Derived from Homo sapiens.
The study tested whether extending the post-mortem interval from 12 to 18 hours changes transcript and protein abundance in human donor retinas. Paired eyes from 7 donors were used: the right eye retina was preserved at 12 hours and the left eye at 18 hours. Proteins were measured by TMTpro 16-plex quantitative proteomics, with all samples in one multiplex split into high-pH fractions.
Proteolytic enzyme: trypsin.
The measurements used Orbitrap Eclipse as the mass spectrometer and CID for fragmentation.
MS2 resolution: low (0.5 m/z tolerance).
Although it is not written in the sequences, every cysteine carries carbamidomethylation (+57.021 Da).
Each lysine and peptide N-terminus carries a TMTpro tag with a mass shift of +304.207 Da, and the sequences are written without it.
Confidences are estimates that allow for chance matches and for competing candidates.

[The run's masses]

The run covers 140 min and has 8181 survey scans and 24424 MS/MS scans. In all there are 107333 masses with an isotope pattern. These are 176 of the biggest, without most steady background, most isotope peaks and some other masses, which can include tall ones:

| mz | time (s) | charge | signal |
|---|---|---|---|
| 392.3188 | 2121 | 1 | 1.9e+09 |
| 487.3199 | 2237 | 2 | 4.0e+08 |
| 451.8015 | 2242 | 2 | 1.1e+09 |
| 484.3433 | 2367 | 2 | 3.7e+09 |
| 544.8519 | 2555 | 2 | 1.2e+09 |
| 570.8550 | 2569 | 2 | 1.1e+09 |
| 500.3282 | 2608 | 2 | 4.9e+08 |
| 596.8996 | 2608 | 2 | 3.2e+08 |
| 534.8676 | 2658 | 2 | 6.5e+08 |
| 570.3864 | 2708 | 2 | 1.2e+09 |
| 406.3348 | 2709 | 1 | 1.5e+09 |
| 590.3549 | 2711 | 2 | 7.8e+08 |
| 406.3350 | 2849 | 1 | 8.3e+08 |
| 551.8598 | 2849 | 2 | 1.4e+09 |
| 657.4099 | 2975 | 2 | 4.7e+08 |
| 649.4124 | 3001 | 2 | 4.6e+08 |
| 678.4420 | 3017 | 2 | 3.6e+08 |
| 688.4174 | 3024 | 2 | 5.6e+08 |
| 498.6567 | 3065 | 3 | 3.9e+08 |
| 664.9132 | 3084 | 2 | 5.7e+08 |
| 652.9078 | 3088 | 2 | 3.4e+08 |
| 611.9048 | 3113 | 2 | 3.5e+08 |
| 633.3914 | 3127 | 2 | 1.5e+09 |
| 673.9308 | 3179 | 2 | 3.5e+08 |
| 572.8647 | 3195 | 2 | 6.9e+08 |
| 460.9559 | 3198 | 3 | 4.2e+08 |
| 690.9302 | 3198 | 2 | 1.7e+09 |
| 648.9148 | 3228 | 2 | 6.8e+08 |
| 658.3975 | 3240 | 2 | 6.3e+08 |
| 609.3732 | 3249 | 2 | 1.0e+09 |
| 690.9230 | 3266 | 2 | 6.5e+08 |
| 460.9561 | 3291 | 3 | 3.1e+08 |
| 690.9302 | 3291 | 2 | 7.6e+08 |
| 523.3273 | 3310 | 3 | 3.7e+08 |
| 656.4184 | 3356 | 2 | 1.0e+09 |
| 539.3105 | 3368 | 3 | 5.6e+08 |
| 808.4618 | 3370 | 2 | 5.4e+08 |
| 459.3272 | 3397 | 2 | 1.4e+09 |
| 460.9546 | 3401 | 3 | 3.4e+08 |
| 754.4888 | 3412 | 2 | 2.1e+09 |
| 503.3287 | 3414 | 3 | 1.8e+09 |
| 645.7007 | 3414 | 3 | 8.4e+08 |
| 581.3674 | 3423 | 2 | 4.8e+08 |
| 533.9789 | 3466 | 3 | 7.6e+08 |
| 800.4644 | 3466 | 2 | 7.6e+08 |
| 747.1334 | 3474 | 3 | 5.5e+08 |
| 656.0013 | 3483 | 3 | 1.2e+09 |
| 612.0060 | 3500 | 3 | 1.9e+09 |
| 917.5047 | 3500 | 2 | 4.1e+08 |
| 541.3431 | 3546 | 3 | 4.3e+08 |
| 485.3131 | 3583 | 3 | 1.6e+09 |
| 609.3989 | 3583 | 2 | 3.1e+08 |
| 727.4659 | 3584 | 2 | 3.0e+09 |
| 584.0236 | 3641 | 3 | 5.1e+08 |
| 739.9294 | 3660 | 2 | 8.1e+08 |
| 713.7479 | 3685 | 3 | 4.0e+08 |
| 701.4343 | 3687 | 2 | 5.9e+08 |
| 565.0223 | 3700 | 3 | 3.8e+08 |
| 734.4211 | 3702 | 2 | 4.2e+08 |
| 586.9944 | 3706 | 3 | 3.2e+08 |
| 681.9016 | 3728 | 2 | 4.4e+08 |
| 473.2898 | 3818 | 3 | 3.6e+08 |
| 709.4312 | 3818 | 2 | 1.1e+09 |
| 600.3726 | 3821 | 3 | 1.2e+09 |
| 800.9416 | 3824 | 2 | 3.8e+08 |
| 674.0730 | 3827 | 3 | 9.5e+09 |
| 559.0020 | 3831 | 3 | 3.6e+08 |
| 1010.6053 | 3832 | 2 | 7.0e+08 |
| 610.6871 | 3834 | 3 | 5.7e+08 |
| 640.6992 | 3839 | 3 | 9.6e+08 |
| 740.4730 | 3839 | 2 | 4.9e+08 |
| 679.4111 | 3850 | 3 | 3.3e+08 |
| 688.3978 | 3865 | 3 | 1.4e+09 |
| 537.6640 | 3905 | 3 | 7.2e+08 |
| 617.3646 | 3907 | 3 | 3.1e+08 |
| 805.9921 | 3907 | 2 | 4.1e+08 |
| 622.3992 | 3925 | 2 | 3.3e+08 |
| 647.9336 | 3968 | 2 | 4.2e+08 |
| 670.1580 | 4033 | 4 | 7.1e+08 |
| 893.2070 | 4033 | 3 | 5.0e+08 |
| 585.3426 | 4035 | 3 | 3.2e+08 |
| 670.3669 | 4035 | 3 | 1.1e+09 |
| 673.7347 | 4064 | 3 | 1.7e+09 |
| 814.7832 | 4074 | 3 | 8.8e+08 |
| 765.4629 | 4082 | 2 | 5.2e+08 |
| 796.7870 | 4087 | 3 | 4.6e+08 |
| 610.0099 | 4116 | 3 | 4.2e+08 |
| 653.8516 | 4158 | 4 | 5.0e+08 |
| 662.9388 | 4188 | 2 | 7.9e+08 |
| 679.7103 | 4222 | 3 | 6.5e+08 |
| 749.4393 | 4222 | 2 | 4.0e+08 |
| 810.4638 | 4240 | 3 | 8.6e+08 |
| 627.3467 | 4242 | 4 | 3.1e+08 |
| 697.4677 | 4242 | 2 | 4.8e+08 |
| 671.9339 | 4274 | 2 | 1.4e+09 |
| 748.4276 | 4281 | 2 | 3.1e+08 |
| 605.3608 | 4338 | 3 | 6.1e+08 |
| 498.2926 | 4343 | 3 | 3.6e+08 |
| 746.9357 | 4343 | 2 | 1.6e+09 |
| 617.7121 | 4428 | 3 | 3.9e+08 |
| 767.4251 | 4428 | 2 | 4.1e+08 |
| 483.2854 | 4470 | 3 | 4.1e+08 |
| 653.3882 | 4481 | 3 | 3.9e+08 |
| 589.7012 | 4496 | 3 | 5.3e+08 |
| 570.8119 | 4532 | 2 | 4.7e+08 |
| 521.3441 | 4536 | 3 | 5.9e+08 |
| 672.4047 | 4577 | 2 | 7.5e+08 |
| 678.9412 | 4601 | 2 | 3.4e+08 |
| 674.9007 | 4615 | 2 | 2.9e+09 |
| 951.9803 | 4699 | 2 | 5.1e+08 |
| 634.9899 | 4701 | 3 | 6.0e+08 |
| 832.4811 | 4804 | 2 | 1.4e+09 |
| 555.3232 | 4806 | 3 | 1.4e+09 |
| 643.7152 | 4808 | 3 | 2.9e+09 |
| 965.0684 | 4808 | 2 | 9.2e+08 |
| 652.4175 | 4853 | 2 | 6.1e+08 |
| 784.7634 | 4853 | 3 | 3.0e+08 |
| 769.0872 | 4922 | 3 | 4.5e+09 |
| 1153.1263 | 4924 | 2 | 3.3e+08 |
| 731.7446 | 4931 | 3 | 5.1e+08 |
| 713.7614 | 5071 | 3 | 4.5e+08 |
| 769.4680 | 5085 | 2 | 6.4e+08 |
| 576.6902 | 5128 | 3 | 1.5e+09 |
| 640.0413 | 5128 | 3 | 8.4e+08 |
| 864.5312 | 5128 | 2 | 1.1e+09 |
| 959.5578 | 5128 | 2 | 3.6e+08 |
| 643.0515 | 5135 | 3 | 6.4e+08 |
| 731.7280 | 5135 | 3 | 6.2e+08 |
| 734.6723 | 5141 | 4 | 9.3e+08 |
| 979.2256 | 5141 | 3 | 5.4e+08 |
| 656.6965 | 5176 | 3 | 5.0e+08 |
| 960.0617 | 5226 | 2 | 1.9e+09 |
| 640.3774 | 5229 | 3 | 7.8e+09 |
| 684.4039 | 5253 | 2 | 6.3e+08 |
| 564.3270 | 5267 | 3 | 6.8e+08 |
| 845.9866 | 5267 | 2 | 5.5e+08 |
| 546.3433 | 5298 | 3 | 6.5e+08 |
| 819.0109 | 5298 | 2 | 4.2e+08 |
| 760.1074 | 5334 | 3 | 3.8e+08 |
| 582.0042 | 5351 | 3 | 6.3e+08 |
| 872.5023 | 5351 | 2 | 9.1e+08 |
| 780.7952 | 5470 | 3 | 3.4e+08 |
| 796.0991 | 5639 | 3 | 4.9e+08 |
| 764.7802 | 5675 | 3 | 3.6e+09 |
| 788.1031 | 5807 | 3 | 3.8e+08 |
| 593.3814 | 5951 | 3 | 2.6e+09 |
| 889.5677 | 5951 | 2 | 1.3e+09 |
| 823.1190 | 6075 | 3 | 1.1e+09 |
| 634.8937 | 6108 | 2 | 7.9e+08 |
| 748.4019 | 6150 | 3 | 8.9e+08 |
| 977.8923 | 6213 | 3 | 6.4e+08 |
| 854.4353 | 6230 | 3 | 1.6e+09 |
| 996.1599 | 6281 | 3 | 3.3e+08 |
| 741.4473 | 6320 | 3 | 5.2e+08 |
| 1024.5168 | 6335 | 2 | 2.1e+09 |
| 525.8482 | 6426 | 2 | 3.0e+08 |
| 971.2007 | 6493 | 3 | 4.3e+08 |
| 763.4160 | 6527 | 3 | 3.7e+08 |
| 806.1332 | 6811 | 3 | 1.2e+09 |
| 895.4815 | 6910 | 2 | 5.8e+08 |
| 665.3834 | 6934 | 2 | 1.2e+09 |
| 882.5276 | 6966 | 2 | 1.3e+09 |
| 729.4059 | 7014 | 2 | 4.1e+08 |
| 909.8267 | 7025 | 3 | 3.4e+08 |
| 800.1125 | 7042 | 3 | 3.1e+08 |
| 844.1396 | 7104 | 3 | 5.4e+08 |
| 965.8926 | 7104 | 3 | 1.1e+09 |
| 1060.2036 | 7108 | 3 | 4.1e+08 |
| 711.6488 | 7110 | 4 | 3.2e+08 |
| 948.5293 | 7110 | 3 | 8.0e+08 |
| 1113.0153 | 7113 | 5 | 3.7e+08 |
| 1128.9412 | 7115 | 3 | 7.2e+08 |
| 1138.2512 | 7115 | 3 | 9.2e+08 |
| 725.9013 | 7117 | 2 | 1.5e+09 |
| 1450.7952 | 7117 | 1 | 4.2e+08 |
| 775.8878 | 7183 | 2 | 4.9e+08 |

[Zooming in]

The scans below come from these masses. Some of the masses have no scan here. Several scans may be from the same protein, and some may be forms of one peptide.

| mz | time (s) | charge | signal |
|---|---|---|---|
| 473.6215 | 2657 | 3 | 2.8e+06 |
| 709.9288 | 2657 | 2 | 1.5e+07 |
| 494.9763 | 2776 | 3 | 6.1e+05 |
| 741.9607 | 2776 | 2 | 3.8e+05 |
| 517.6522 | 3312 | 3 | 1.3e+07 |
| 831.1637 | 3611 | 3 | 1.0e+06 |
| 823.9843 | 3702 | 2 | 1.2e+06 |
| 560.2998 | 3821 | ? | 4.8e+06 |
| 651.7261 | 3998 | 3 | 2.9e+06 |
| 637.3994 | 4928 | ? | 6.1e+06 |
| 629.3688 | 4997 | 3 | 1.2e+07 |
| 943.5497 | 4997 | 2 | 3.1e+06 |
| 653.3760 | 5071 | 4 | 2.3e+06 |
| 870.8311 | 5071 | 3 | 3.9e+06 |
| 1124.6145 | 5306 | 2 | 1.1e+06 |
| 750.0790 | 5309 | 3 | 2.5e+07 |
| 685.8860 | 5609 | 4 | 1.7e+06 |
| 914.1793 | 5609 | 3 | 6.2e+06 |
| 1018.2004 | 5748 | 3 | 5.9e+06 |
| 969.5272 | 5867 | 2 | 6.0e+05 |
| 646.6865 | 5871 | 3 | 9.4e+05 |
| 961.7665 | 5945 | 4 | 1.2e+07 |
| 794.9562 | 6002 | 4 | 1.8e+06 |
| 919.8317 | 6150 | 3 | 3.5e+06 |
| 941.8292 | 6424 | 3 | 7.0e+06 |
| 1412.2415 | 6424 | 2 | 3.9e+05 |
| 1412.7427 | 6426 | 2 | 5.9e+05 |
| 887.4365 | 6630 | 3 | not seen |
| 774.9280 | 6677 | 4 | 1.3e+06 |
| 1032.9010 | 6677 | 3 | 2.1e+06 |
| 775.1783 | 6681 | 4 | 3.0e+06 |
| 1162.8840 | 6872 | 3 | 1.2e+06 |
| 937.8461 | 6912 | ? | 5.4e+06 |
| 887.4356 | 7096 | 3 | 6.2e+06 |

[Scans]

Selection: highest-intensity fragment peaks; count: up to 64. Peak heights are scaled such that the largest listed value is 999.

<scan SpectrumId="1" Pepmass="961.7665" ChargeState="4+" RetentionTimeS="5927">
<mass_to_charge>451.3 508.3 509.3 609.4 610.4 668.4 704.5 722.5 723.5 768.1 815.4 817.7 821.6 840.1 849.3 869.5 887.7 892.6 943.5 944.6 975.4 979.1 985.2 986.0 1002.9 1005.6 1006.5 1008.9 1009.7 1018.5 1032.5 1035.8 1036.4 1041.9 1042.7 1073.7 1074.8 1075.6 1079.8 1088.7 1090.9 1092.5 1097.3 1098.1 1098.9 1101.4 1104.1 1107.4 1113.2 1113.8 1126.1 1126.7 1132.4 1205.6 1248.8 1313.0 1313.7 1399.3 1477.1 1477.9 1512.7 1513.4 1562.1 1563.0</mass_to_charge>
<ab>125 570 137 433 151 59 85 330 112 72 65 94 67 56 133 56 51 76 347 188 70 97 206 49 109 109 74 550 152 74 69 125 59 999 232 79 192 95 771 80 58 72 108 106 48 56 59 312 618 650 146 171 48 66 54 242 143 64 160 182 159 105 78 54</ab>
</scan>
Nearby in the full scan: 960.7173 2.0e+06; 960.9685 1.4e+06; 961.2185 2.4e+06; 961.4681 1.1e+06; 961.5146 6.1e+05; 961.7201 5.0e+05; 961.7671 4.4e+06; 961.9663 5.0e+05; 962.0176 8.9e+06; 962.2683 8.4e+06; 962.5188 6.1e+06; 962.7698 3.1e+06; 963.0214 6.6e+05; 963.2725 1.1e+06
Assignments: 451.3 = y1, 508.3 = y2, 509.3 = y2 13C, 609.4 = y3, 610.4 = y3 13C, 668.4 = b3, 704.5 = y4-H2O, 722.5 = y4, 723.5 = y4 13C, 815.4 = b4, 817.7 = b11^2+, 821.6 = y5, 849.3 = y14^2+, 892.6 = y6, 943.5 = b5, 944.6 = b5 13C, 1074.8 = b16^2+, 1088.7 = y9-NH3, 1097.3 = y19-H2O^2+, 1313.0 = b20^2+, 1477.1 = b24^2+, 1512.7 = b25^2+, 1562.1 = b26^2+
Match: SIYFQPPSFYVSAQDLPHIEN[Deamidated]GGVAVLTGK
Assignment confidence: very weak
Competing matches: SIYFQPPSFYVSAQ[Deamidated]DLPHIENGGVAVLTGK [very weak]; SIYFQ[Deamidated]PPSFYVSAQDLPHIENGGVAVLTGK [very weak]
From: Apoptosis-inducing factor 1, mitochondrial (AIFM1, O95831), if the peptide is right

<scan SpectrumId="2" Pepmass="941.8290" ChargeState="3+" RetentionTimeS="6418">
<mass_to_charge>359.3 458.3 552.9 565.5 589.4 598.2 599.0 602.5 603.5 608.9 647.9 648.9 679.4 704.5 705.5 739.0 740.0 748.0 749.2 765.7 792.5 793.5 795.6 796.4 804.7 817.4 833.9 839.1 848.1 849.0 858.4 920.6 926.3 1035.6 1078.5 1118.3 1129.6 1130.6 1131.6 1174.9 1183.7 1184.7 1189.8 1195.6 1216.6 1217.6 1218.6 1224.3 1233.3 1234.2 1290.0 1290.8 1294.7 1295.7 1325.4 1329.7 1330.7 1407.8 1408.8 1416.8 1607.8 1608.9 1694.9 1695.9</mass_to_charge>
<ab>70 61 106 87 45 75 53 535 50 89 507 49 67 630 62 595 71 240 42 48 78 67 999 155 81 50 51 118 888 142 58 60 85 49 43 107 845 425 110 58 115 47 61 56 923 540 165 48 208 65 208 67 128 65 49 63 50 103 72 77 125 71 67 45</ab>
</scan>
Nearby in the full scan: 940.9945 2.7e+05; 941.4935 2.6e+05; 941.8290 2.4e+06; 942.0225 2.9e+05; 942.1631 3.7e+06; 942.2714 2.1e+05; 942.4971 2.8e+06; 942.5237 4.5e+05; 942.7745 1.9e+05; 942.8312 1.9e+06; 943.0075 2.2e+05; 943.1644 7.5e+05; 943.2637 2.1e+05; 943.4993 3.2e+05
Assignments: 359.3 = y3, 458.3 = y4, 565.5 = y10^2+, 589.4 = y5, 608.9 = y11^2+, 647.9 = b8^2+, 679.4 = b3, 704.5 = b9^2+, 748.0 = b10^2+, 765.7 = y14^2+, 792.5 = b4, 795.6 = b11-H2O^2+, 804.7 = b11^2+, 817.4 = y7, 839.1 = b12-H2O^2+, 848.1 = b12^2+, 920.6 = b5, 1035.6 = b6, 1118.3 = b17^2+, 1129.6 = y10, 1130.6 = y10 13C, 1183.7 = b18^2+, 1195.6 = b7, 1216.6 = y11, 1217.6 = y11 13C, 1224.3 = b19-H2O^2+, 1233.3 = b19^2+, 1290.0 = b20^2+, 1294.7 = b8, 1295.7 = b8 13C, 1325.4 = b21^2+, 1329.7 = y12, 1330.7 = y12 13C, 1407.8 = b9, 1408.8 = b9 13C, 1416.8 = y13, 1607.8 = b11, 1608.9 = b11 13C, 1694.9 = b12, 1695.9 = b12 13C
Match: TSWLQDCVLSLSPTNDLMVIAR
Assignment confidence: very strong
From: Rab3 GTPase-activating protein non-catalytic subunit (RAB3GAP2, Q9H2M9)

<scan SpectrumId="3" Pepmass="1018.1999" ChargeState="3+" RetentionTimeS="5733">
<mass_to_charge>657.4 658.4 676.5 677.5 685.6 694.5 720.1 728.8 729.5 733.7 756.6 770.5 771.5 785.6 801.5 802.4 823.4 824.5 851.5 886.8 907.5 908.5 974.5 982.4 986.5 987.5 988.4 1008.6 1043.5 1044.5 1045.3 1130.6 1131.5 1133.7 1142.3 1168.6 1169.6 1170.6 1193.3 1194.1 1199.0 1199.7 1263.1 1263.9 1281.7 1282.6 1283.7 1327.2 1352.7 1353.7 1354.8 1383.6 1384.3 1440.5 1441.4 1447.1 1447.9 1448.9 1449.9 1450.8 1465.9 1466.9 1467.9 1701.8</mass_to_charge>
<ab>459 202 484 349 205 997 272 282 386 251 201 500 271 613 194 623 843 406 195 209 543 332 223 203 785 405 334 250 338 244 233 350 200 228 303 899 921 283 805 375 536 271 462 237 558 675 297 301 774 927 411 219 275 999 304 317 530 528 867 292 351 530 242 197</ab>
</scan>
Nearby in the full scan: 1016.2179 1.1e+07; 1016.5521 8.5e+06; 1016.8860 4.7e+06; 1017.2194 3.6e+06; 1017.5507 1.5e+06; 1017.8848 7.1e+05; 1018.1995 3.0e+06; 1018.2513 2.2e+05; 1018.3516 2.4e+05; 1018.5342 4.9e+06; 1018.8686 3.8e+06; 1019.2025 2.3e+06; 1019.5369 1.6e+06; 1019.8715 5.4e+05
Assignments: 657.4 = y5, 733.7 = y12^2+, 770.5 = y6, 771.5 = y6 13C, 785.6 = b11-H2O^2+, 823.4 = b4, 824.5 = b4 13C, 886.8 = b13^2+, 907.5 = y7, 908.5 = y7 13C, 986.5 = b5, 987.5 = b5 13C, 1008.6 = y8, 1043.5 = b6, 1044.5 = b6 13C, 1130.6 = b7, 1131.5 = b7 13C, 1142.3 = b17^2+, 1168.6 = y9, 1199.0 = b18^2+, 1263.1 = b19^2+, 1281.7 = y10, 1352.7 = y11, 1383.6 = b21^2+, 1465.9 = y12
Match: EQNFYGSQESIIALCTHLQQLIR
Assignment confidence: very strong
From: Damage-control phosphatase ARMT1 (ARMT1, Q9H993)

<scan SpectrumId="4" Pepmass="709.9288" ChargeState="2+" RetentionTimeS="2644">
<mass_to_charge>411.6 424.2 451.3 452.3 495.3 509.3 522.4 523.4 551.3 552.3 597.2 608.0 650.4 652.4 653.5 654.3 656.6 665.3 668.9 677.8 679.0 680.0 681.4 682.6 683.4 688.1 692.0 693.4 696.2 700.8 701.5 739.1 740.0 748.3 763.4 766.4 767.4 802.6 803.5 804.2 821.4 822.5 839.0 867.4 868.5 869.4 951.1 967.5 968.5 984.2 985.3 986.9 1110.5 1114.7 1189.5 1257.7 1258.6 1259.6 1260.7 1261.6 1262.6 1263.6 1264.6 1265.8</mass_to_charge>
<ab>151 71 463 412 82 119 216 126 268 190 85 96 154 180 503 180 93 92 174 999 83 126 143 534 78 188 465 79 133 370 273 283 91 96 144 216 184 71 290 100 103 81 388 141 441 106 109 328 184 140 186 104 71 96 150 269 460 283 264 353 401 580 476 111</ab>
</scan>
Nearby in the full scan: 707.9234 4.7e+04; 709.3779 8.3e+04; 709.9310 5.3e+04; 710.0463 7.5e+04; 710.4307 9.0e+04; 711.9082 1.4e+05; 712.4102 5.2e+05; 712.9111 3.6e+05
Assignments: 424.2 = a1, 451.3 = y1, 551.3 = b2, 552.3 = y2, 652.4 = b3, 653.5 = y3, 654.3 = y3 13C, 700.8 = precursor-H2O^2+, 748.3 = b4-H2O, 766.4 = b4, 867.4 = b5, 868.5 = y5, 869.4 = y5 13C, 967.5 = y6
Match: FVTNTTK
Assignment confidence: very strong
From: Haloacid dehalogenase-like hydrolase domain-containing protein 2 (HDHD2, Q9H0R4)

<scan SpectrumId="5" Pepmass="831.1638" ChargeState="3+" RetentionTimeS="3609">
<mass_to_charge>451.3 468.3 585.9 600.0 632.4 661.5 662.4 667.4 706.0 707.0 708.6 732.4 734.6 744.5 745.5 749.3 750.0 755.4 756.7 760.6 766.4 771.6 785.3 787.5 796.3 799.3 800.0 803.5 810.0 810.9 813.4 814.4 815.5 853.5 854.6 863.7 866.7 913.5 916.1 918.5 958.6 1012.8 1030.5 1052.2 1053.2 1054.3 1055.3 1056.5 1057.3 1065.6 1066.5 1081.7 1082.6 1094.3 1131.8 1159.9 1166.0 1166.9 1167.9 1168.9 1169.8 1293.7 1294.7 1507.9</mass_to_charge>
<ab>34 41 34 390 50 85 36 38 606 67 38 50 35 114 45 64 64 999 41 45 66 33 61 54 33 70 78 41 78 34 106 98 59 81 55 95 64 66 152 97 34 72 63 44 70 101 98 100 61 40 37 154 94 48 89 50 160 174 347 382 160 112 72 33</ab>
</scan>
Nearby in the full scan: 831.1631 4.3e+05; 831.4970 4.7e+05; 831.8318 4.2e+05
Assignments: 468.3 = b1, 600.0 = b5^2+, 661.5 = y3, 662.4 = y3 13C, 667.4 = b3, 706.0 = b7^2+, 734.6 = b8^2+, 755.4 = b12^3+, 760.6 = y4, 766.4 = b4, 863.7 = y10^2+, 866.7 = b10^2+, 916.1 = b11^2+, 1012.8 = y13^2+, 1081.7 = y7, 1082.6 = y7 13C, 1293.7 = y9, 1294.7 = y9 13C
Match: YAQVKPDGTYVKPL
Assignment confidence: very strong
From: Peroxisomal acyl-coenzyme A oxidase 1 (ACOX1, Q15067)

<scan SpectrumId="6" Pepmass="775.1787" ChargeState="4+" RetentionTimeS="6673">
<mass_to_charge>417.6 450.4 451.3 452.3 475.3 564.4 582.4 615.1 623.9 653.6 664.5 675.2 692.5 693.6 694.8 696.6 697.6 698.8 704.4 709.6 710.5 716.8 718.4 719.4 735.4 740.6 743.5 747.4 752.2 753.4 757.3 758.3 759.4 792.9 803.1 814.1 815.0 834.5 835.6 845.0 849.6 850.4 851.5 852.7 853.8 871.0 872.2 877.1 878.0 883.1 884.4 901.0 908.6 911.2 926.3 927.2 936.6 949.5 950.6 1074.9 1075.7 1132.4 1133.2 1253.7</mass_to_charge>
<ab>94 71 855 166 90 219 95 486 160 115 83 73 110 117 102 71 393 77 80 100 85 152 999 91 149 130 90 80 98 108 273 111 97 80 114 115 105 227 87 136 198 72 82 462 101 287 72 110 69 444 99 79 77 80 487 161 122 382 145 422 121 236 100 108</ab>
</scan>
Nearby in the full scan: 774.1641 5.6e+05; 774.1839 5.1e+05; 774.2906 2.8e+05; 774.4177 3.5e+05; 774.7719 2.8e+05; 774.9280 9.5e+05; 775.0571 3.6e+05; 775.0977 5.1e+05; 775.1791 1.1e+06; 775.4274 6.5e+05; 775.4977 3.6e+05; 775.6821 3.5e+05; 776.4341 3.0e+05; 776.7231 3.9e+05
Assignments: 451.3 = y1, 452.3 = y1 13C, 564.4 = y2, 664.5 = b4, 692.5 = y3, 696.6 = y9^2+, 697.6 = b11^2+, 718.4 = b5-NH3, 719.4 = b5-NH3 13C, 735.4 = b5, 834.5 = b6, 835.6 = b6 13C, 852.7 = y12^2+, 901.0 = b15-H2O^2+, 926.3 = y13^2+, 949.5 = b7, 950.6 = b7 13C, 1074.9 = y16^2+, 1132.4 = y17^2+
Match: SSQGAVDPSLFPSQILCLAEQIK with an M+1 precursor
Assignment confidence: very strong
From: Cytoplasmic dynein 2 heavy chain 1 (DYNC2H1, Q8NCM8)

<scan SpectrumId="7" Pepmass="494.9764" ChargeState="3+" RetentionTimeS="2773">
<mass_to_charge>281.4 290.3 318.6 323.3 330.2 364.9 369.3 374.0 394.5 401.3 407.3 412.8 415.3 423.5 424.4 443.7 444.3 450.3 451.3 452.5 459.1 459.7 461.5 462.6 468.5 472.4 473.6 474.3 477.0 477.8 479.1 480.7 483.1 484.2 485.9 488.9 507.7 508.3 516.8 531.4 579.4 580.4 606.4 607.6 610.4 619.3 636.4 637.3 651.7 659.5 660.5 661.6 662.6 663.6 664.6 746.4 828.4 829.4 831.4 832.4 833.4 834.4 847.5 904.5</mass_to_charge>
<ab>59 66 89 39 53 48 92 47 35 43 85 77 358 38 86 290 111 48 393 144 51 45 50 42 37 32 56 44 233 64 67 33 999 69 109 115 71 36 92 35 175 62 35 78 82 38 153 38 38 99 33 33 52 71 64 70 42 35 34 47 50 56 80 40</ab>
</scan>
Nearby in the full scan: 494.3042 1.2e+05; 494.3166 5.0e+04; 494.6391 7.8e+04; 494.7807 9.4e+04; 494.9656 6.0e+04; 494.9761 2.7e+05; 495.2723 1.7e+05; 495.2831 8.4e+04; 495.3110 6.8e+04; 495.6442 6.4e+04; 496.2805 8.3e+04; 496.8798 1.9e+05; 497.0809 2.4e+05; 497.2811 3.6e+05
Assignments: 369.3 = y4^2+, 412.8 = y5^2+, 415.3 = b5-H2O^2+, 424.4 = b5^2+, 443.7 = b6-H2O^2+, 451.3 = y1, 452.5 = y1 13C, 477.0 = y6^2+, 488.9 = precursor-H2O^3+, 516.8 = b7^2+, 531.4 = b2, 579.4 = y2, 580.4 = y2 13C, 619.3 = y3-NH3, 636.4 = y3, 637.3 = y3 13C, 659.5 = b3, 660.5 = b3 13C, 746.4 = b4, 847.5 = b5, 904.5 = b6
Match: LLQSTGQK
Assignment confidence: very strong
From: Cytochrome P450 7B1 (CYP7B1, O75881)

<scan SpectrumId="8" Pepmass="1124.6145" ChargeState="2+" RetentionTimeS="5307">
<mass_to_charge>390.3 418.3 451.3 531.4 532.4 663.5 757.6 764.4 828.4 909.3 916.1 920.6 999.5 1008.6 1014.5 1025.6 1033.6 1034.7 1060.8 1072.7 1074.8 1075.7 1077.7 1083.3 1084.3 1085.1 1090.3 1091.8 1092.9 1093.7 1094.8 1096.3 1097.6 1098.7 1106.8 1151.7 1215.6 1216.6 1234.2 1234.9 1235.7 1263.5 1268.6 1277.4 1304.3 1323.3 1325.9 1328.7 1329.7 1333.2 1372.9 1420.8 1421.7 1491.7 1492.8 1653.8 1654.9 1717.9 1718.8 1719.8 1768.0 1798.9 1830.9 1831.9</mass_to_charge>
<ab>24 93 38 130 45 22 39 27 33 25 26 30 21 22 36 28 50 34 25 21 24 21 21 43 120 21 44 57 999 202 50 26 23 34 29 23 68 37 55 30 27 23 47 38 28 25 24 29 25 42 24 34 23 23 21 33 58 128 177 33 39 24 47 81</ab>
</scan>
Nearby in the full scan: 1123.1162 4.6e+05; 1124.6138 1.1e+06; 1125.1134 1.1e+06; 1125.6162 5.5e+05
Assignments: 390.3 = a1, 418.3 = b1, 451.3 = y1, 531.4 = b2, 532.4 = b2 13C, 757.6 = b4, 828.4 = y4, 916.1 = y12^2+, 920.6 = b5, 1014.5 = y5, 1033.6 = b6, 1034.7 = b6 13C, 1215.6 = y7, 1328.7 = y8, 1329.7 = y8 13C, 1420.8 = b9, 1421.7 = b9 13C, 1491.7 = y9, 1492.8 = y9 13C, 1717.9 = y11, 1830.9 = y12
Match: ILPEYLSNWTM[Oxidation]EK
Assignment confidence: very strong
From: Apoptosis-inducing factor 1, mitochondrial (AIFM1, O95831)

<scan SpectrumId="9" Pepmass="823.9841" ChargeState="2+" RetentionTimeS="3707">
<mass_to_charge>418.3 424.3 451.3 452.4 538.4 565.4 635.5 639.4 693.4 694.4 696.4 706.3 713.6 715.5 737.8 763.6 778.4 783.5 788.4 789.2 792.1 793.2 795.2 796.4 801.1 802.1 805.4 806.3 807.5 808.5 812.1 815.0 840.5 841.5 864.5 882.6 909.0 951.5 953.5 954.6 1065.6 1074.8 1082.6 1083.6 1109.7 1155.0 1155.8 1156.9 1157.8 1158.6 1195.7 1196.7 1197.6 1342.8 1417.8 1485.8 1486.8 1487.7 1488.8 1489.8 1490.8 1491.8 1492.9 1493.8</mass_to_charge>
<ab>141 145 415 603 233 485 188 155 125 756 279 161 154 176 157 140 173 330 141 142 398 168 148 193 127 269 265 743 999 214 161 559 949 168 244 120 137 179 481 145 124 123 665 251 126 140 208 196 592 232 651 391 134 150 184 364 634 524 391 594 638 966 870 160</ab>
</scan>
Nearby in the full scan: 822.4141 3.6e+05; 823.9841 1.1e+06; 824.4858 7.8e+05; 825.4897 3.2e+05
Assignments: 424.3 = a1, 451.3 = y1, 452.4 = b1, 538.4 = y2, 565.4 = b2, 639.4 = y3, 694.4 = b3, 696.4 = y4, 783.5 = y5, 807.5 = b4, 808.5 = b4 13C, 815.0 = precursor-H2O^2+, 840.5 = y6, 841.5 = y6 13C, 864.5 = b5, 951.5 = b6, 953.5 = y7, 954.6 = y7 13C, 1082.6 = y8, 1083.6 = y8 13C, 1109.7 = b8, 1195.7 = y9
Match: FIEIGSGTSK
Assignment confidence: very strong
From: RISC-loading complex subunit TARBP2 (TARBP2, Q15633)

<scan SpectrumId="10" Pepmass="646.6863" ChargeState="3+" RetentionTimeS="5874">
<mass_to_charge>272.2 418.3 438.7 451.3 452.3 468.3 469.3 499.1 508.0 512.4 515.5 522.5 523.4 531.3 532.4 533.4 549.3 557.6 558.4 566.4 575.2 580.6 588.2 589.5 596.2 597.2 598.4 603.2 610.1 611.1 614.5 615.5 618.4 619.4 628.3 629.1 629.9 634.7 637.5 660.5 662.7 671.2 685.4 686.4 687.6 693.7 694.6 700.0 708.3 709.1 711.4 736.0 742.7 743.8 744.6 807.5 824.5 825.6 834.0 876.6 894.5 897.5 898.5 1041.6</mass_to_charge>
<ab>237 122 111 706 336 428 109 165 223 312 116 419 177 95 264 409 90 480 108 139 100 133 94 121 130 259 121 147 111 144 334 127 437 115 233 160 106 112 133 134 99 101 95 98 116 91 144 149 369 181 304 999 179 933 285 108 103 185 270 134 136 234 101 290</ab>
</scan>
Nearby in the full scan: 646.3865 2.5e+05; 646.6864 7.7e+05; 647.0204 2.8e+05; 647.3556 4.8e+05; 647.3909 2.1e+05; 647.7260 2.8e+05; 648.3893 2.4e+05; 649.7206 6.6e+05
Assignments: 272.2 = y2, 418.3 = b1, 468.3 = y4, 469.3 = y4 13C, 512.4 = b6-H2O^2+, 522.5 = y8^2+, 531.3 = b2, 566.4 = y9^2+, 597.2 = y5, 598.4 = y5 13C, 614.5 = b7^2+, 660.5 = b3, 711.4 = y6, 736.0 = b9^2+, 807.5 = b4, 834.0 = b11^2+, 894.5 = b5, 897.5 = y7, 898.5 = y7 13C, 1041.6 = b6
Match: LLEFSFWNEPVPR
Assignment confidence: very strong
From: Protein NipSnap homolog 2 (NIPSNAP2, O75323)

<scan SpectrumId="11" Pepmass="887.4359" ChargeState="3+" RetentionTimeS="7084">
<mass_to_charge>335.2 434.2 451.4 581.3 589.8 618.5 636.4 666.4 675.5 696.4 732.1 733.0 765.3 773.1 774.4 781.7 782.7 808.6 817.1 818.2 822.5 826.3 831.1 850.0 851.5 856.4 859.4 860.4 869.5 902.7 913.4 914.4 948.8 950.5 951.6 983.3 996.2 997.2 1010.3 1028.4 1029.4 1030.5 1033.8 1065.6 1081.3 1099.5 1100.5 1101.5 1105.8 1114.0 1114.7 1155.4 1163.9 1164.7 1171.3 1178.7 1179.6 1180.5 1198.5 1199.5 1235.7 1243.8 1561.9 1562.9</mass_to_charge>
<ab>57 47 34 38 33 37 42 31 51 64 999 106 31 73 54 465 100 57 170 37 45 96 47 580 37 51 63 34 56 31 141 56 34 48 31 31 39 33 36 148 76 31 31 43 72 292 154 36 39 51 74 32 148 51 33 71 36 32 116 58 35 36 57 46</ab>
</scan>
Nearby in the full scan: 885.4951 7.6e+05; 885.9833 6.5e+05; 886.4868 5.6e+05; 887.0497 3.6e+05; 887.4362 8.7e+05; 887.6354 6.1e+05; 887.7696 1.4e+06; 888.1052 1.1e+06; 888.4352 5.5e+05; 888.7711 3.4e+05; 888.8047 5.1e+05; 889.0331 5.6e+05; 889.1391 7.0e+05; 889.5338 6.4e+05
Assignments: 335.2 = y2, 434.2 = y3, 581.3 = y4, 636.4 = b3, 696.4 = y5, 732.1 = b10^2+, 781.7 = b11^2+, 817.1 = b12^2+, 822.5 = b4, 856.4 = y6, 913.4 = y7, 914.4 = y7 13C, 950.5 = b5, 951.6 = b5 13C, 1010.3 = y8-H2O, 1028.4 = y8, 1029.4 = y8 13C, 1065.6 = b6, 1099.5 = y9, 1100.5 = y9 13C, 1163.9 = b18^2+, 1178.7 = b7, 1179.6 = b7 13C, 1198.5 = y10, 1199.5 = y10 13C, 1235.7 = b8, 1561.9 = b11, 1562.9 = b11 13C
Match: LAFWQDLGNLVADGCDFVCR
Assignment confidence: very strong
From: Cation-dependent mannose-6-phosphate receptor (M6PR, P20645)

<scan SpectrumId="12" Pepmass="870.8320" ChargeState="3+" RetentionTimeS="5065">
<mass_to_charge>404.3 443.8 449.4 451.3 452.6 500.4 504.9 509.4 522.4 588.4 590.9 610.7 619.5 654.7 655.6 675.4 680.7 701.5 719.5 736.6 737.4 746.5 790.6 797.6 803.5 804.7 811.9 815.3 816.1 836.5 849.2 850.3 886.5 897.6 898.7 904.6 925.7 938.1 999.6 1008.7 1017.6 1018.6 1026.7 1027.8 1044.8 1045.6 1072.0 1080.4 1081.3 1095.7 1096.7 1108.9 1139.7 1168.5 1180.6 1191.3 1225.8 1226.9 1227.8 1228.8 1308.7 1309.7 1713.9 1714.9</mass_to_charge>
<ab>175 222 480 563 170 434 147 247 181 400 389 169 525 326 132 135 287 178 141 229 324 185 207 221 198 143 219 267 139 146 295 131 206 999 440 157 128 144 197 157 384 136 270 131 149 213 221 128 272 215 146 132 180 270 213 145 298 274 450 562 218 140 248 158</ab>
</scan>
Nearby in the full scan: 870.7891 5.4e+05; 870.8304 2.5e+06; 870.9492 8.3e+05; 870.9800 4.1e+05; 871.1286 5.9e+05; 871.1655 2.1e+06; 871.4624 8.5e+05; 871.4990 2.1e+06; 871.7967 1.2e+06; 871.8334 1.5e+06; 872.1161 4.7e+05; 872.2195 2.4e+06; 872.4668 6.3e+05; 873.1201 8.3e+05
Assignments: 449.4 = y5^2+, 451.3 = y1, 588.4 = y2, 590.9 = b7^2+, 619.5 = b8^2+, 654.7 = b9^2+, 675.4 = b3, 701.5 = y3, 736.6 = b10^2+, 797.6 = y11^2+, 803.5 = b4, 886.5 = b5-H2O, 897.6 = y5, 898.7 = y5 13C, 904.6 = b5 or y13^2+, 999.6 = b6-H2O, 1008.7 = y6-H2O, 1017.6 = b6, 1018.6 = b6 13C, 1026.7 = y6, 1027.8 = y6 13C, 1139.7 = y7, 1180.6 = b7, 1308.7 = b9, 1309.7 = b9 13C, 1713.9 = b12, 1714.9 = b12 13C
Match: EQLQTIYGAYLEPVLHK
Assignment confidence: very strong
From: Cytoplasmic dynein 2 heavy chain 1 (DYNC2H1, Q8NCM8)

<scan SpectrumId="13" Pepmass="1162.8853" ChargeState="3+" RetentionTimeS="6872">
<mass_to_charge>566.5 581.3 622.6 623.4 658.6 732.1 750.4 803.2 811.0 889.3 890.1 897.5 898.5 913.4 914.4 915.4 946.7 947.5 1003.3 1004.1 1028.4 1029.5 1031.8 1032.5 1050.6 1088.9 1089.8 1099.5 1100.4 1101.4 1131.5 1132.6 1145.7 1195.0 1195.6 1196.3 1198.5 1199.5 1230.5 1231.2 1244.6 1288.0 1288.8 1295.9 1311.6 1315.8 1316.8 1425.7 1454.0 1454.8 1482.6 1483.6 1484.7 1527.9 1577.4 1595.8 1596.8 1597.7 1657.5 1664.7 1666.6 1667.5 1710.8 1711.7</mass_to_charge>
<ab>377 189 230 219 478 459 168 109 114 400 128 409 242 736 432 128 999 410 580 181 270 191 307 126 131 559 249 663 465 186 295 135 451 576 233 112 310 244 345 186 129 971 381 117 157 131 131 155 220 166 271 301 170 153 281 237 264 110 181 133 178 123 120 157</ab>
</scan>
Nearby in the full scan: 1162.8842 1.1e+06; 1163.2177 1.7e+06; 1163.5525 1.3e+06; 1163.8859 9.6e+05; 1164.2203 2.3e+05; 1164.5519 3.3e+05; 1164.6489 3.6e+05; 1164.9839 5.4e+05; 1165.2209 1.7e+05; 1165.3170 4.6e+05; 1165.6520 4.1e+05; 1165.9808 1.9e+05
Against scan 11, this peptide measures about 826.35 Da heavier. Recurring here: scan 11's y4, y7, y8, y9 and y10. Moved by the same mass, divided by the ion's charge: scan 11's b11^2+ to 1195.0 (b18^2+ here), b12^2+ to 1230.5 (b19^2+ here).
Assignments: 566.5 = b7^2+, 581.3 = y4, 658.6 = b9^2+, 732.1 = b10^2+, 750.4 = b4, 889.3 = b12^2+, 897.5 = b5, 898.5 = b5 13C, 913.4 = y7, 914.4 = y7 13C, 946.7 = b13^2+, 1003.3 = b14^2+, 1004.1 = y17-H2O^2+, 1028.4 = y8, 1029.5 = y8 13C, 1031.8 = b15^2+, 1088.9 = b16^2+, 1099.5 = y9, 1100.4 = y9 13C, 1131.5 = b7, 1132.6 = b7 13C, 1195.0 = b18^2+, 1198.5 = y10, 1199.5 = y10 13C, 1230.5 = b19^2+, 1244.6 = b8, 1288.0 = b20^2+, 1295.9 = y22^2+, 1311.6 = y11, 1315.8 = b9, 1316.8 = b9 13C, 1425.7 = y12, 1454.0 = b23^2+, 1482.6 = y13, 1483.6 = y13 13C, 1595.8 = y14, 1596.8 = y14 13C, 1710.8 = y15, 1711.7 = y15 13C
Match: GMEQFPHLAFWQDLGNLVADGCDFVCR
Assignment confidence: very strong
From: Cation-dependent mannose-6-phosphate receptor (M6PR, P20645)

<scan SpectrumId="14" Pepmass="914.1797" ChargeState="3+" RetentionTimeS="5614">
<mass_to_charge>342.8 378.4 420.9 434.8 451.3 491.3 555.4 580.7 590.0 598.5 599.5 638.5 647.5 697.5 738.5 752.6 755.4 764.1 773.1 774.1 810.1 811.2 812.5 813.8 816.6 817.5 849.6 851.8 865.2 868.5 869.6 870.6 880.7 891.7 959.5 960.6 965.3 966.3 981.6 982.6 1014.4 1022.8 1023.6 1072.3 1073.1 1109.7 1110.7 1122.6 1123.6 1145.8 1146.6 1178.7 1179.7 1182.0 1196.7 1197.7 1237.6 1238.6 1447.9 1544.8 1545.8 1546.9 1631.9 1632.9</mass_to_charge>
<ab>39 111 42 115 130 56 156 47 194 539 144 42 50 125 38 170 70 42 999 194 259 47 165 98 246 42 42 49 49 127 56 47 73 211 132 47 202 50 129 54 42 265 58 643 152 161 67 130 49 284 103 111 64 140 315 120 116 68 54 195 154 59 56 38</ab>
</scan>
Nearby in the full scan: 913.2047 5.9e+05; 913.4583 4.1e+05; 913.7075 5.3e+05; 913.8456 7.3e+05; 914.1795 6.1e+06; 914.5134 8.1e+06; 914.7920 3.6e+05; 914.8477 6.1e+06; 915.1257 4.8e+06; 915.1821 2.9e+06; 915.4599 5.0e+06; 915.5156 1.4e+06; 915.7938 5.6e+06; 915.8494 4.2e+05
Assignments: 342.8 = b3^2+, 378.4 = b4^2+, 434.8 = b5^2+, 451.3 = y1, 491.3 = b6^2+, 555.4 = b2 or b7^2+, 590.0 = b8-H2O^2+, 598.5 = y2, 599.5 = y2 13C, 638.5 = b9-H2O^2+, 647.5 = b9^2+, 697.5 = y3, 752.6 = b11^2+, 755.4 = b4, 773.1 = y10^2+, 810.1 = b12^2+, 812.5 = y4, 816.6 = y11^2+, 868.5 = b5, 869.6 = b5 13C, 880.7 = y12^2+, 891.7 = b13^2+, 959.5 = y5, 960.6 = y5 13C, 965.3 = b14^2+, 981.6 = b6, 982.6 = b6 13C, 1022.8 = b15^2+, 1072.3 = b16^2+, 1109.7 = b7, 1110.7 = b7 13C, 1122.6 = y6, 1123.6 = y6 13C, 1145.8 = b17^2+, 1178.7 = b8-H2O, 1196.7 = b8, 1197.7 = b8 13C, 1237.6 = y7, 1238.6 = y7 13C, 1447.9 = y9, 1544.8 = y10, 1545.8 = y10 13C, 1631.9 = y11, 1632.9 = y11 13C
Match: IHEAIIQSPPIDYFDVFK
Assignment confidence: very strong
From: Damage-control phosphatase ARMT1 (ARMT1, Q9H993)

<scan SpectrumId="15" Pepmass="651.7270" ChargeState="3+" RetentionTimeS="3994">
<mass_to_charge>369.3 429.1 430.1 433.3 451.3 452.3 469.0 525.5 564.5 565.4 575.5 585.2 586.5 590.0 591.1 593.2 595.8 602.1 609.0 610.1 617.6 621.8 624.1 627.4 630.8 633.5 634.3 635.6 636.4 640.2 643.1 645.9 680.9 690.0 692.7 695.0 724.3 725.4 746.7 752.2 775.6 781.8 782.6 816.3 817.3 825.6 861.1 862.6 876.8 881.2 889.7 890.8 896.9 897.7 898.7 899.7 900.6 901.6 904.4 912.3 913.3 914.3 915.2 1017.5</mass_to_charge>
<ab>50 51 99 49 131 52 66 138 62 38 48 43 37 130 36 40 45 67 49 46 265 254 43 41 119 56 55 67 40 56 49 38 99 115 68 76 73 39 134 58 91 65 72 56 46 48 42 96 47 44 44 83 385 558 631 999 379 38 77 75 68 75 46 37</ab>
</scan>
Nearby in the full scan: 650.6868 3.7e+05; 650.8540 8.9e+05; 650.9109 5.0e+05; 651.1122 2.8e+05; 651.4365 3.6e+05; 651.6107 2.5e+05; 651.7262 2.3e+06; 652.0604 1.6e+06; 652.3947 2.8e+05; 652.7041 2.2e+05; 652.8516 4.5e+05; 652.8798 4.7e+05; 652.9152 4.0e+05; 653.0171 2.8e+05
Assignments: 525.5 = b4^2+, 590.0 = b5^2+, 609.0 = y11^2+, 680.9 = b7-H2O^2+, 690.0 = b7^2+, 746.7 = b8^2+, 775.6 = y7, 904.4 = y8, 1017.5 = y9
Match: KQALESILASER
Assignment confidence: very strong
From: Rab3 GTPase-activating protein non-catalytic subunit (RAB3GAP2, Q9H2M9)

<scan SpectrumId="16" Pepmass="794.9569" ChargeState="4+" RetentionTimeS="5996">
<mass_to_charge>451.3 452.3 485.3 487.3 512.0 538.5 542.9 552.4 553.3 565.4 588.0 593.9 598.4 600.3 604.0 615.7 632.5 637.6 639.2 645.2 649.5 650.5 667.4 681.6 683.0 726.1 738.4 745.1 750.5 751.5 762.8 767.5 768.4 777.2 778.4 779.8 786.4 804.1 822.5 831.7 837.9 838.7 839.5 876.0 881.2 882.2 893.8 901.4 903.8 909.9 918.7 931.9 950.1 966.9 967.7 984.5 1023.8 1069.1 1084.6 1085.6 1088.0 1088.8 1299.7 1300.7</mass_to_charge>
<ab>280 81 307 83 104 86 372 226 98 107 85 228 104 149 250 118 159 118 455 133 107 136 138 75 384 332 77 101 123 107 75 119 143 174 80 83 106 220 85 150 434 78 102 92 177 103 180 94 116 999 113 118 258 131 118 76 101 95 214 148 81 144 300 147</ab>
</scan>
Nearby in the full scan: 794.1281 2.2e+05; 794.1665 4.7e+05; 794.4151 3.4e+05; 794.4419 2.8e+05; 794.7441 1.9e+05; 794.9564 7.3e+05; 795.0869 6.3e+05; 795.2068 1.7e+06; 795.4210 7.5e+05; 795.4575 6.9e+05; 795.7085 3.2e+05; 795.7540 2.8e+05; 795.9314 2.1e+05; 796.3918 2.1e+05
Assignments: 451.3 = y1, 452.3 = y1 13C, 512.0 = b4^2+, 552.4 = y2, 553.3 = y2 13C, 604.0 = b6^2+, 632.5 = b7^2+, 667.4 = y3, 768.4 = y4, 822.5 = y5-NH3 or b11-H2O^2+, 831.7 = b11^2+, 839.5 = y5, 931.9 = b13^2+, 984.5 = y6-H2O, 1023.8 = b15^2+
Match: KDGLALGPGPFVTALEYATDTK
Assignment confidence: very strong
From: Haloacid dehalogenase-like hydrolase domain-containing protein 2 (HDHD2, Q9H0R4)

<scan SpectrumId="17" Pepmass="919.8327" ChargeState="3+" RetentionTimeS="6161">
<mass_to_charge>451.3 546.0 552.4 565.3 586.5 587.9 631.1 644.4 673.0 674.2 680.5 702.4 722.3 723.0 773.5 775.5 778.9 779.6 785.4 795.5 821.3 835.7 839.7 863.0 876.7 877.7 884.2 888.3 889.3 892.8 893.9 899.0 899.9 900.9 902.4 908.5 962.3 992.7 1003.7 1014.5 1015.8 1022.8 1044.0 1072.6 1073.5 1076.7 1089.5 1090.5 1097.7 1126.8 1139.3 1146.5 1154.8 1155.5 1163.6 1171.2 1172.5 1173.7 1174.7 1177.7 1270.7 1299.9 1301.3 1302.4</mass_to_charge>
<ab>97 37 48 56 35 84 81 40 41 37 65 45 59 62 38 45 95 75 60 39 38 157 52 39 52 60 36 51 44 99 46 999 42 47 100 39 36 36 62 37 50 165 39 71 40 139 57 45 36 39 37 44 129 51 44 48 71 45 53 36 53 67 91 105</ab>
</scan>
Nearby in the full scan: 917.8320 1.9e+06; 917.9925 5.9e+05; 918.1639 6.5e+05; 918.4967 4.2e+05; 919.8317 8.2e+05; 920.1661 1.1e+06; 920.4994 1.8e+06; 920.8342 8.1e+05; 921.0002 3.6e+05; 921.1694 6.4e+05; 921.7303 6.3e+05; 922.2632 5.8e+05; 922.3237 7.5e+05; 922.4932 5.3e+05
Assignments: 451.3 = y1, 565.3 = y2, 631.1 = b9^2+, 702.4 = y3, 775.5 = b4, 1003.7 = b6, 1072.6 = b7-H2O, 1073.5 = b7-H2O 13C, 1172.5 = y6, 1173.7 = y6 13C
Match: ILEDLDSLGVLICYM[Oxidation]HNK
Assignment confidence: strong
From: Acyl-coenzyme A thioesterase 9, mitochondrial (ACOT9, Q9Y305)

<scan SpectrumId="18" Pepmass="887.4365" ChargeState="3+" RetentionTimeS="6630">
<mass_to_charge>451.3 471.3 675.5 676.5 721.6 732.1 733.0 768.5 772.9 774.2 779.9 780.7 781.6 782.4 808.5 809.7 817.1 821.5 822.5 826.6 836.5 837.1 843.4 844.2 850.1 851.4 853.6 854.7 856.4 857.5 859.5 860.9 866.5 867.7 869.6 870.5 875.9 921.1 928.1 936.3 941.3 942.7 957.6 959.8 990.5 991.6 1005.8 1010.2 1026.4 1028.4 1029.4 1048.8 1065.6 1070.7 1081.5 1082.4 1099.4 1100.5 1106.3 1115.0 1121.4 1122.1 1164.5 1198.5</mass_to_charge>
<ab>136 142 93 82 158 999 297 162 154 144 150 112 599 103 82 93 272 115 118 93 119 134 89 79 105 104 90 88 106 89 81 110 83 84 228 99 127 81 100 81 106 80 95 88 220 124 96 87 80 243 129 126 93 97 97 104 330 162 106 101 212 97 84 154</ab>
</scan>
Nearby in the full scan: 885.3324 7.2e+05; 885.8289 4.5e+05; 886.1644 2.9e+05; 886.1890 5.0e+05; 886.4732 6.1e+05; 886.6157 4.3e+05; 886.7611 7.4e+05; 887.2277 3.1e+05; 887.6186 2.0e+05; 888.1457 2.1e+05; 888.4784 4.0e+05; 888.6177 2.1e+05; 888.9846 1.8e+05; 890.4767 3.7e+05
The same precursor as scan 11, but 8 min earlier. Shared peaks include scan 11's b6, b10^2+, b11^2+, b12^2+, y6, y8, y9 and y10.
Assignments: 471.3 = b2-H2O, 732.1 = b10^2+, 781.6 = b11^2+, 817.1 = b12^2+, 822.5 = b4, 856.4 = y6, 1028.4 = y8, 1029.4 = y8 13C, 1065.6 = b6, 1099.4 = y9, 1100.5 = y9 13C, 1198.5 = y10
Match: LAFWQDLGNLVADGCDFVCR
Assignment confidence: strong
From: Cation-dependent mannose-6-phosphate receptor (M6PR, P20645)

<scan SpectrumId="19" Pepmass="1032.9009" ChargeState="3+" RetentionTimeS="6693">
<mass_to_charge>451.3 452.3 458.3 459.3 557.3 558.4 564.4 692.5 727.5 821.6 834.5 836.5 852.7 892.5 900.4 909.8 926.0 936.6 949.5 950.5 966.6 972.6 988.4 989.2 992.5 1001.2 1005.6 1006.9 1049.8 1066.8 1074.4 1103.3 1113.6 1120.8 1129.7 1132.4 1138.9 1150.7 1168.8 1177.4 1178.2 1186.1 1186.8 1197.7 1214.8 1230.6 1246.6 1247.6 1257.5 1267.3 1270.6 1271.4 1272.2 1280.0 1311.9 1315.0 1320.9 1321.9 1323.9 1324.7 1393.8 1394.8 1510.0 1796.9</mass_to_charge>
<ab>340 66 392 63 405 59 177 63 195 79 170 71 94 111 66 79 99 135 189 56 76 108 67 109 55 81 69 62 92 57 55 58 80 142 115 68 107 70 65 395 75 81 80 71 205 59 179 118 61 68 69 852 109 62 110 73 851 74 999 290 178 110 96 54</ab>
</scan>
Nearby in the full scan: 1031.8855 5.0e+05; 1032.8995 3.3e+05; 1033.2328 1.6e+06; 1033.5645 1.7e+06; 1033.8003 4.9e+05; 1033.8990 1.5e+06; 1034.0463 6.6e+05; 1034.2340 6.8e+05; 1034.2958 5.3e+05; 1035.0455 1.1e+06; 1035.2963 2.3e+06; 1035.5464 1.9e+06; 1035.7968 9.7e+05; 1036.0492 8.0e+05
Assignments: 451.3 = y1, 452.3 = y1 13C, 564.4 = y2, 692.5 = y3, 821.6 = y4, 834.5 = b6, 852.7 = y12^2+, 892.5 = y5, 926.0 = y13^2+, 949.5 = b7, 950.5 = b7 13C, 966.6 = b16^2+, 1005.6 = y6, 1103.3 = b18^2+, 1129.7 = b19-H2O^2+, 1138.9 = b19^2+, 1246.6 = b10, 1247.6 = b10 13C, 1267.3 = b21^2+, 1323.9 = b22^2+, 1393.8 = b11, 1394.8 = b11 13C
Match: SSQGAVDPSLFPSQILCLAEQIK
Assignment confidence: strong
From: Cytoplasmic dynein 2 heavy chain 1 (DYNC2H1, Q8NCM8)

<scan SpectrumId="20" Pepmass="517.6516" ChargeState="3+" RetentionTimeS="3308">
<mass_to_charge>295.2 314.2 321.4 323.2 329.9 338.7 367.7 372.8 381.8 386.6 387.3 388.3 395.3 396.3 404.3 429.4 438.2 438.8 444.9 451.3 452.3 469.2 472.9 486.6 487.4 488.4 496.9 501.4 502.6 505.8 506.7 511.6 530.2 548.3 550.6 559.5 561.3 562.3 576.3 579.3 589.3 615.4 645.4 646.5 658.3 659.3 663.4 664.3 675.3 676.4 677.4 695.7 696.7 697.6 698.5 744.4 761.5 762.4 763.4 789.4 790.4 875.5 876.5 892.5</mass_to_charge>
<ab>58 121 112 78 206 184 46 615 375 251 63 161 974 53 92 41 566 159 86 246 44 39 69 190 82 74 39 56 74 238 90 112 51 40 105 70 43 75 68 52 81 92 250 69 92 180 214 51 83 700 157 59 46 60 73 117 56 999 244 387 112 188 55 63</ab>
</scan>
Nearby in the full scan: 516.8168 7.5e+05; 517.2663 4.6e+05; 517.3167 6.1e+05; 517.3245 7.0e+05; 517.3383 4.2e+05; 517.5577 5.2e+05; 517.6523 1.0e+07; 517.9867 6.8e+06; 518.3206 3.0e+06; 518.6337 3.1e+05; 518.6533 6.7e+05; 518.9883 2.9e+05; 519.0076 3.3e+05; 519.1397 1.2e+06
Assignments: 338.7 = y3^2+, 372.8 = b4-H2O^2+, 381.8 = b4^2+, 395.3 = y4^2+, 438.2 = b5^2+, 451.3 = y1, 452.3 = y1 13C, 511.6 = precursor-H2O^3+, 548.3 = y2, 559.5 = y7^2+, 676.4 = y3, 677.4 = y3 13C, 744.4 = b4-H2O, 762.4 = b4, 763.4 = b4 13C, 789.4 = y4, 790.4 = y4 13C, 875.5 = b5, 876.5 = b5 13C
Match: ELNTLQPK
Assignment confidence: weak
Competing matches: ELNTLPQK [very weak]
From: Cytoplasmic dynein 2 heavy chain 1 (DYNC2H1, Q8NCM8), if the peptide is right

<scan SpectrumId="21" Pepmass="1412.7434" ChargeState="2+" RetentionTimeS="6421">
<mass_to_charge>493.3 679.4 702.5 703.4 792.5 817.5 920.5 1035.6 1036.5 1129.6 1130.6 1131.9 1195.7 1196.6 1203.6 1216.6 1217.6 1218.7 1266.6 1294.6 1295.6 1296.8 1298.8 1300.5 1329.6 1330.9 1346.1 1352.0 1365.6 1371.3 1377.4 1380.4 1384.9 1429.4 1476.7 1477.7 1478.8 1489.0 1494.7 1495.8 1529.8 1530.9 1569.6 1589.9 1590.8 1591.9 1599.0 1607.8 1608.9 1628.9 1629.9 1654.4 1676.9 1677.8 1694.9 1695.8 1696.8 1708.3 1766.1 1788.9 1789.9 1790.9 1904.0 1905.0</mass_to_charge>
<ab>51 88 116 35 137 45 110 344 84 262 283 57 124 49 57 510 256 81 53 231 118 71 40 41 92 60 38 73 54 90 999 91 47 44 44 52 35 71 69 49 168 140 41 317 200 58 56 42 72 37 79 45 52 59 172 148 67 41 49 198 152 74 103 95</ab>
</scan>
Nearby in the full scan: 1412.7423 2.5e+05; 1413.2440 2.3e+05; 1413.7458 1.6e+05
Assignments: 493.3 = b2, 679.4 = b3, 702.5 = y6, 703.4 = y6 13C, 792.5 = b4, 817.5 = y7, 920.5 = b5, 1035.6 = b6, 1036.5 = b6 13C, 1129.6 = y10, 1195.7 = b7, 1196.6 = b7 13C, 1216.6 = y11, 1217.6 = y11 13C, 1266.6 = a8, 1294.6 = b8, 1295.6 = b8 13C, 1329.6 = y12, 1476.7 = b10-H2O, 1477.7 = b10-NH3, 1478.8 = b10-NH3 13C, 1494.7 = b10, 1495.8 = b10 13C, 1529.8 = y14, 1530.9 = y14 13C, 1589.9 = b11-H2O, 1607.8 = b11, 1628.9 = y15, 1676.9 = b12-H2O, 1677.8 = b12-NH3, 1694.9 = b12, 1695.8 = b12 13C, 1788.9 = y16, 1789.9 = y16 13C, 1904.0 = y17, 1905.0 = y17 13C
Match: TSWLQDCVLSLSPTNDLMVIAR with an M+1 precursor
Assignment confidence: very strong
From: Rab3 GTPase-activating protein non-catalytic subunit (RAB3GAP2, Q9H2M9)

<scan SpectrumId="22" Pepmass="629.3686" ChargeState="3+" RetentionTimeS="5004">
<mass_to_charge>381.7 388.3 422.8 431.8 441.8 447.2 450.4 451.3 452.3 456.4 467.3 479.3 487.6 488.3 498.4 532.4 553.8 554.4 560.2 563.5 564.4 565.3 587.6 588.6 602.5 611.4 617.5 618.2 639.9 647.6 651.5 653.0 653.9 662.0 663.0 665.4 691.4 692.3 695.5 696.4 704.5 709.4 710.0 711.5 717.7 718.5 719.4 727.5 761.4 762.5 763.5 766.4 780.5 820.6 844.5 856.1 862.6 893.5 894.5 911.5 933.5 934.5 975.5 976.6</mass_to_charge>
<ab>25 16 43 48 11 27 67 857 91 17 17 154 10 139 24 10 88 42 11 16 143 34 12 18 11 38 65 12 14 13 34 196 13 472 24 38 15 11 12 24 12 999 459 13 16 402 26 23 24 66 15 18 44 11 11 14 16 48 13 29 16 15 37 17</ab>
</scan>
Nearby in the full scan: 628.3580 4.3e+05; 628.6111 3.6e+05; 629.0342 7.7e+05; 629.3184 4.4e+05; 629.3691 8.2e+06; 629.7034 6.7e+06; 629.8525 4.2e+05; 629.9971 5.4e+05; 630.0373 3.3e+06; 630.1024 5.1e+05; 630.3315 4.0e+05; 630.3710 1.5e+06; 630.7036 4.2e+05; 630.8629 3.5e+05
Assignments: 422.8 = b5-H2O^2+, 431.8 = b5^2+, 447.2 = y5-H2O^2+, 451.3 = y1, 452.3 = y1 13C, 479.3 = b6-H2O^2+, 488.3 = b6^2+, 553.8 = b7^2+, 564.4 = y2, 565.3 = y2 13C, 611.4 = b8^2+, 653.0 = b9-H2O^2+, 662.0 = b9^2+, 665.4 = y3, 709.4 = b10-H2O^2+, 718.5 = b10^2+, 761.4 = b4, 762.5 = y4-H2O, 763.5 = y4-H2O 13C, 780.5 = y4, 893.5 = y5-H2O, 894.5 = y5-H2O 13C, 911.5 = y5, 975.5 = b6, 976.6 = b6 13C
Match: NITQTLMDTLK
Assignment confidence: very strong
From: Rab3 GTPase-activating protein non-catalytic subunit (RAB3GAP2, Q9H2M9)

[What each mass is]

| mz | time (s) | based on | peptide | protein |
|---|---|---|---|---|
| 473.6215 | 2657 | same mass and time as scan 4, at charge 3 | FVTNTTK | HDHD2 |
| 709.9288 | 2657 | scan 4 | FVTNTTK | HDHD2 |
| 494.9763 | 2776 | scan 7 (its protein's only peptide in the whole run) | LLQSTGQK | CYP7B1 (rests on one peptide) |
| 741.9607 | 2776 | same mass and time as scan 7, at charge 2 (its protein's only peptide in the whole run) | LLQSTGQK | CYP7B1 (rests on one peptide) |
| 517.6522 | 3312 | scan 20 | ELNTLQPK (uncertain) | DYNC2H1, if the peptide is right |
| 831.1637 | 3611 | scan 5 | YAQVKPDGTYVKPL | ACOX1 |
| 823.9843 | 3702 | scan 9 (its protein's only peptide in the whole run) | FIEIGSGTSK | TARBP2 (rests on one peptide) |
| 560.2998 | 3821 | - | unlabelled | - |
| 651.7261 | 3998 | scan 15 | KQALESILASER | RAB3GAP2 |
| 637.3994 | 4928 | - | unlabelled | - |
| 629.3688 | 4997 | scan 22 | NITQTLMDTLK | RAB3GAP2 |
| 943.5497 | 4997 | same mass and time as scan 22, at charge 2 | NITQTLMDTLK | RAB3GAP2 |
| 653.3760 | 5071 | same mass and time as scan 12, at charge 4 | EQLQTIYGAYLEPVLHK | DYNC2H1 |
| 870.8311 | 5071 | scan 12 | EQLQTIYGAYLEPVLHK | DYNC2H1 |
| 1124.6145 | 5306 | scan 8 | ILPEYLSNWTM[Oxidation]EK | AIFM1 |
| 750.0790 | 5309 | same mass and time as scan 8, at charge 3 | ILPEYLSNWTM[Oxidation]EK | AIFM1 |
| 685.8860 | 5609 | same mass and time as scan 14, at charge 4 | IHEAIIQSPPIDYFDVFK | ARMT1 |
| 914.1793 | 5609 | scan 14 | IHEAIIQSPPIDYFDVFK | ARMT1 |
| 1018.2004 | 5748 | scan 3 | EQNFYGSQESIIALCTHLQQLIR | ARMT1 |
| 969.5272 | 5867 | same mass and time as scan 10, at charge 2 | LLEFSFWNEPVPR | NIPSNAP2 |
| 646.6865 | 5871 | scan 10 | LLEFSFWNEPVPR | NIPSNAP2 |
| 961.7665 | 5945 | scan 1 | SIYFQPPSFYVSAQDLPHIEN[Deamidated]GGVAVLTGK (only a guess) | AIFM1, if the peptide is right |
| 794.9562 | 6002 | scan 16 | KDGLALGPGPFVTALEYATDTK | HDHD2 |
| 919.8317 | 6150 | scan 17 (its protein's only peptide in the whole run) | ILEDLDSLGVLICYM[Oxidation]HNK | ACOT9 (rests on one peptide) |
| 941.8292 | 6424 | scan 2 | TSWLQDCVLSLSPTNDLMVIAR | RAB3GAP2 |
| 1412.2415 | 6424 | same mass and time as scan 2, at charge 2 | TSWLQDCVLSLSPTNDLMVIAR | RAB3GAP2 |
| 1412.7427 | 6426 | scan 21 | TSWLQDCVLSLSPTNDLMVIAR with an M+1 precursor | RAB3GAP2 |
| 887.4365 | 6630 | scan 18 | LAFWQDLGNLVADGCDFVCR | M6PR |
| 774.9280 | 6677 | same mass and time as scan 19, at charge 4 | SSQGAVDPSLFPSQILCLAEQIK | DYNC2H1 |
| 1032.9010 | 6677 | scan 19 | SSQGAVDPSLFPSQILCLAEQIK | DYNC2H1 |
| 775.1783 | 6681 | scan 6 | SSQGAVDPSLFPSQILCLAEQIK with an M+1 precursor | DYNC2H1 |
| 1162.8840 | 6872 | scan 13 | GMEQFPHLAFWQDLGNLVADGCDFVCR | M6PR |
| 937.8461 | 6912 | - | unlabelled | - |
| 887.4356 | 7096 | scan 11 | LAFWQDLGNLVADGCDFVCR | M6PR |

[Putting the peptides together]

- Scans 2, 15, 21 and 22: 3 peptides of Rab3 GTPase-activating protein non-catalytic subunit (RAB3GAP2, Q9H2M9). These scans cover residues 72-93, 592-603 and 611-621 of its 1393 residues.
- Scans 3 and 14: 2 peptides of Damage-control phosphatase ARMT1 (ARMT1, Q9H993). These scans cover residues 124-141 and 145-167 of its 441 residues.
- Scans 4 and 16: 2 peptides of Haloacid dehalogenase-like hydrolase domain-containing protein 2 (HDHD2, Q9H0R4). These scans cover residues 44-50 and 152-173 of its 259 residues.
- Scans 6, 12 and 19: 2 peptides of Cytoplasmic dynein 2 heavy chain 1 (DYNC2H1, Q8NCM8). These scans cover residues 1524-1546 and 2436-2452 of its 4307 residues. Scan 20 may belong here too.
- Scans 11, 13 and 18: 2 peptides of Cation-dependent mannose-6-phosphate receptor (M6PR, P20645). These scans cover residues 219-245 of its 277 residues.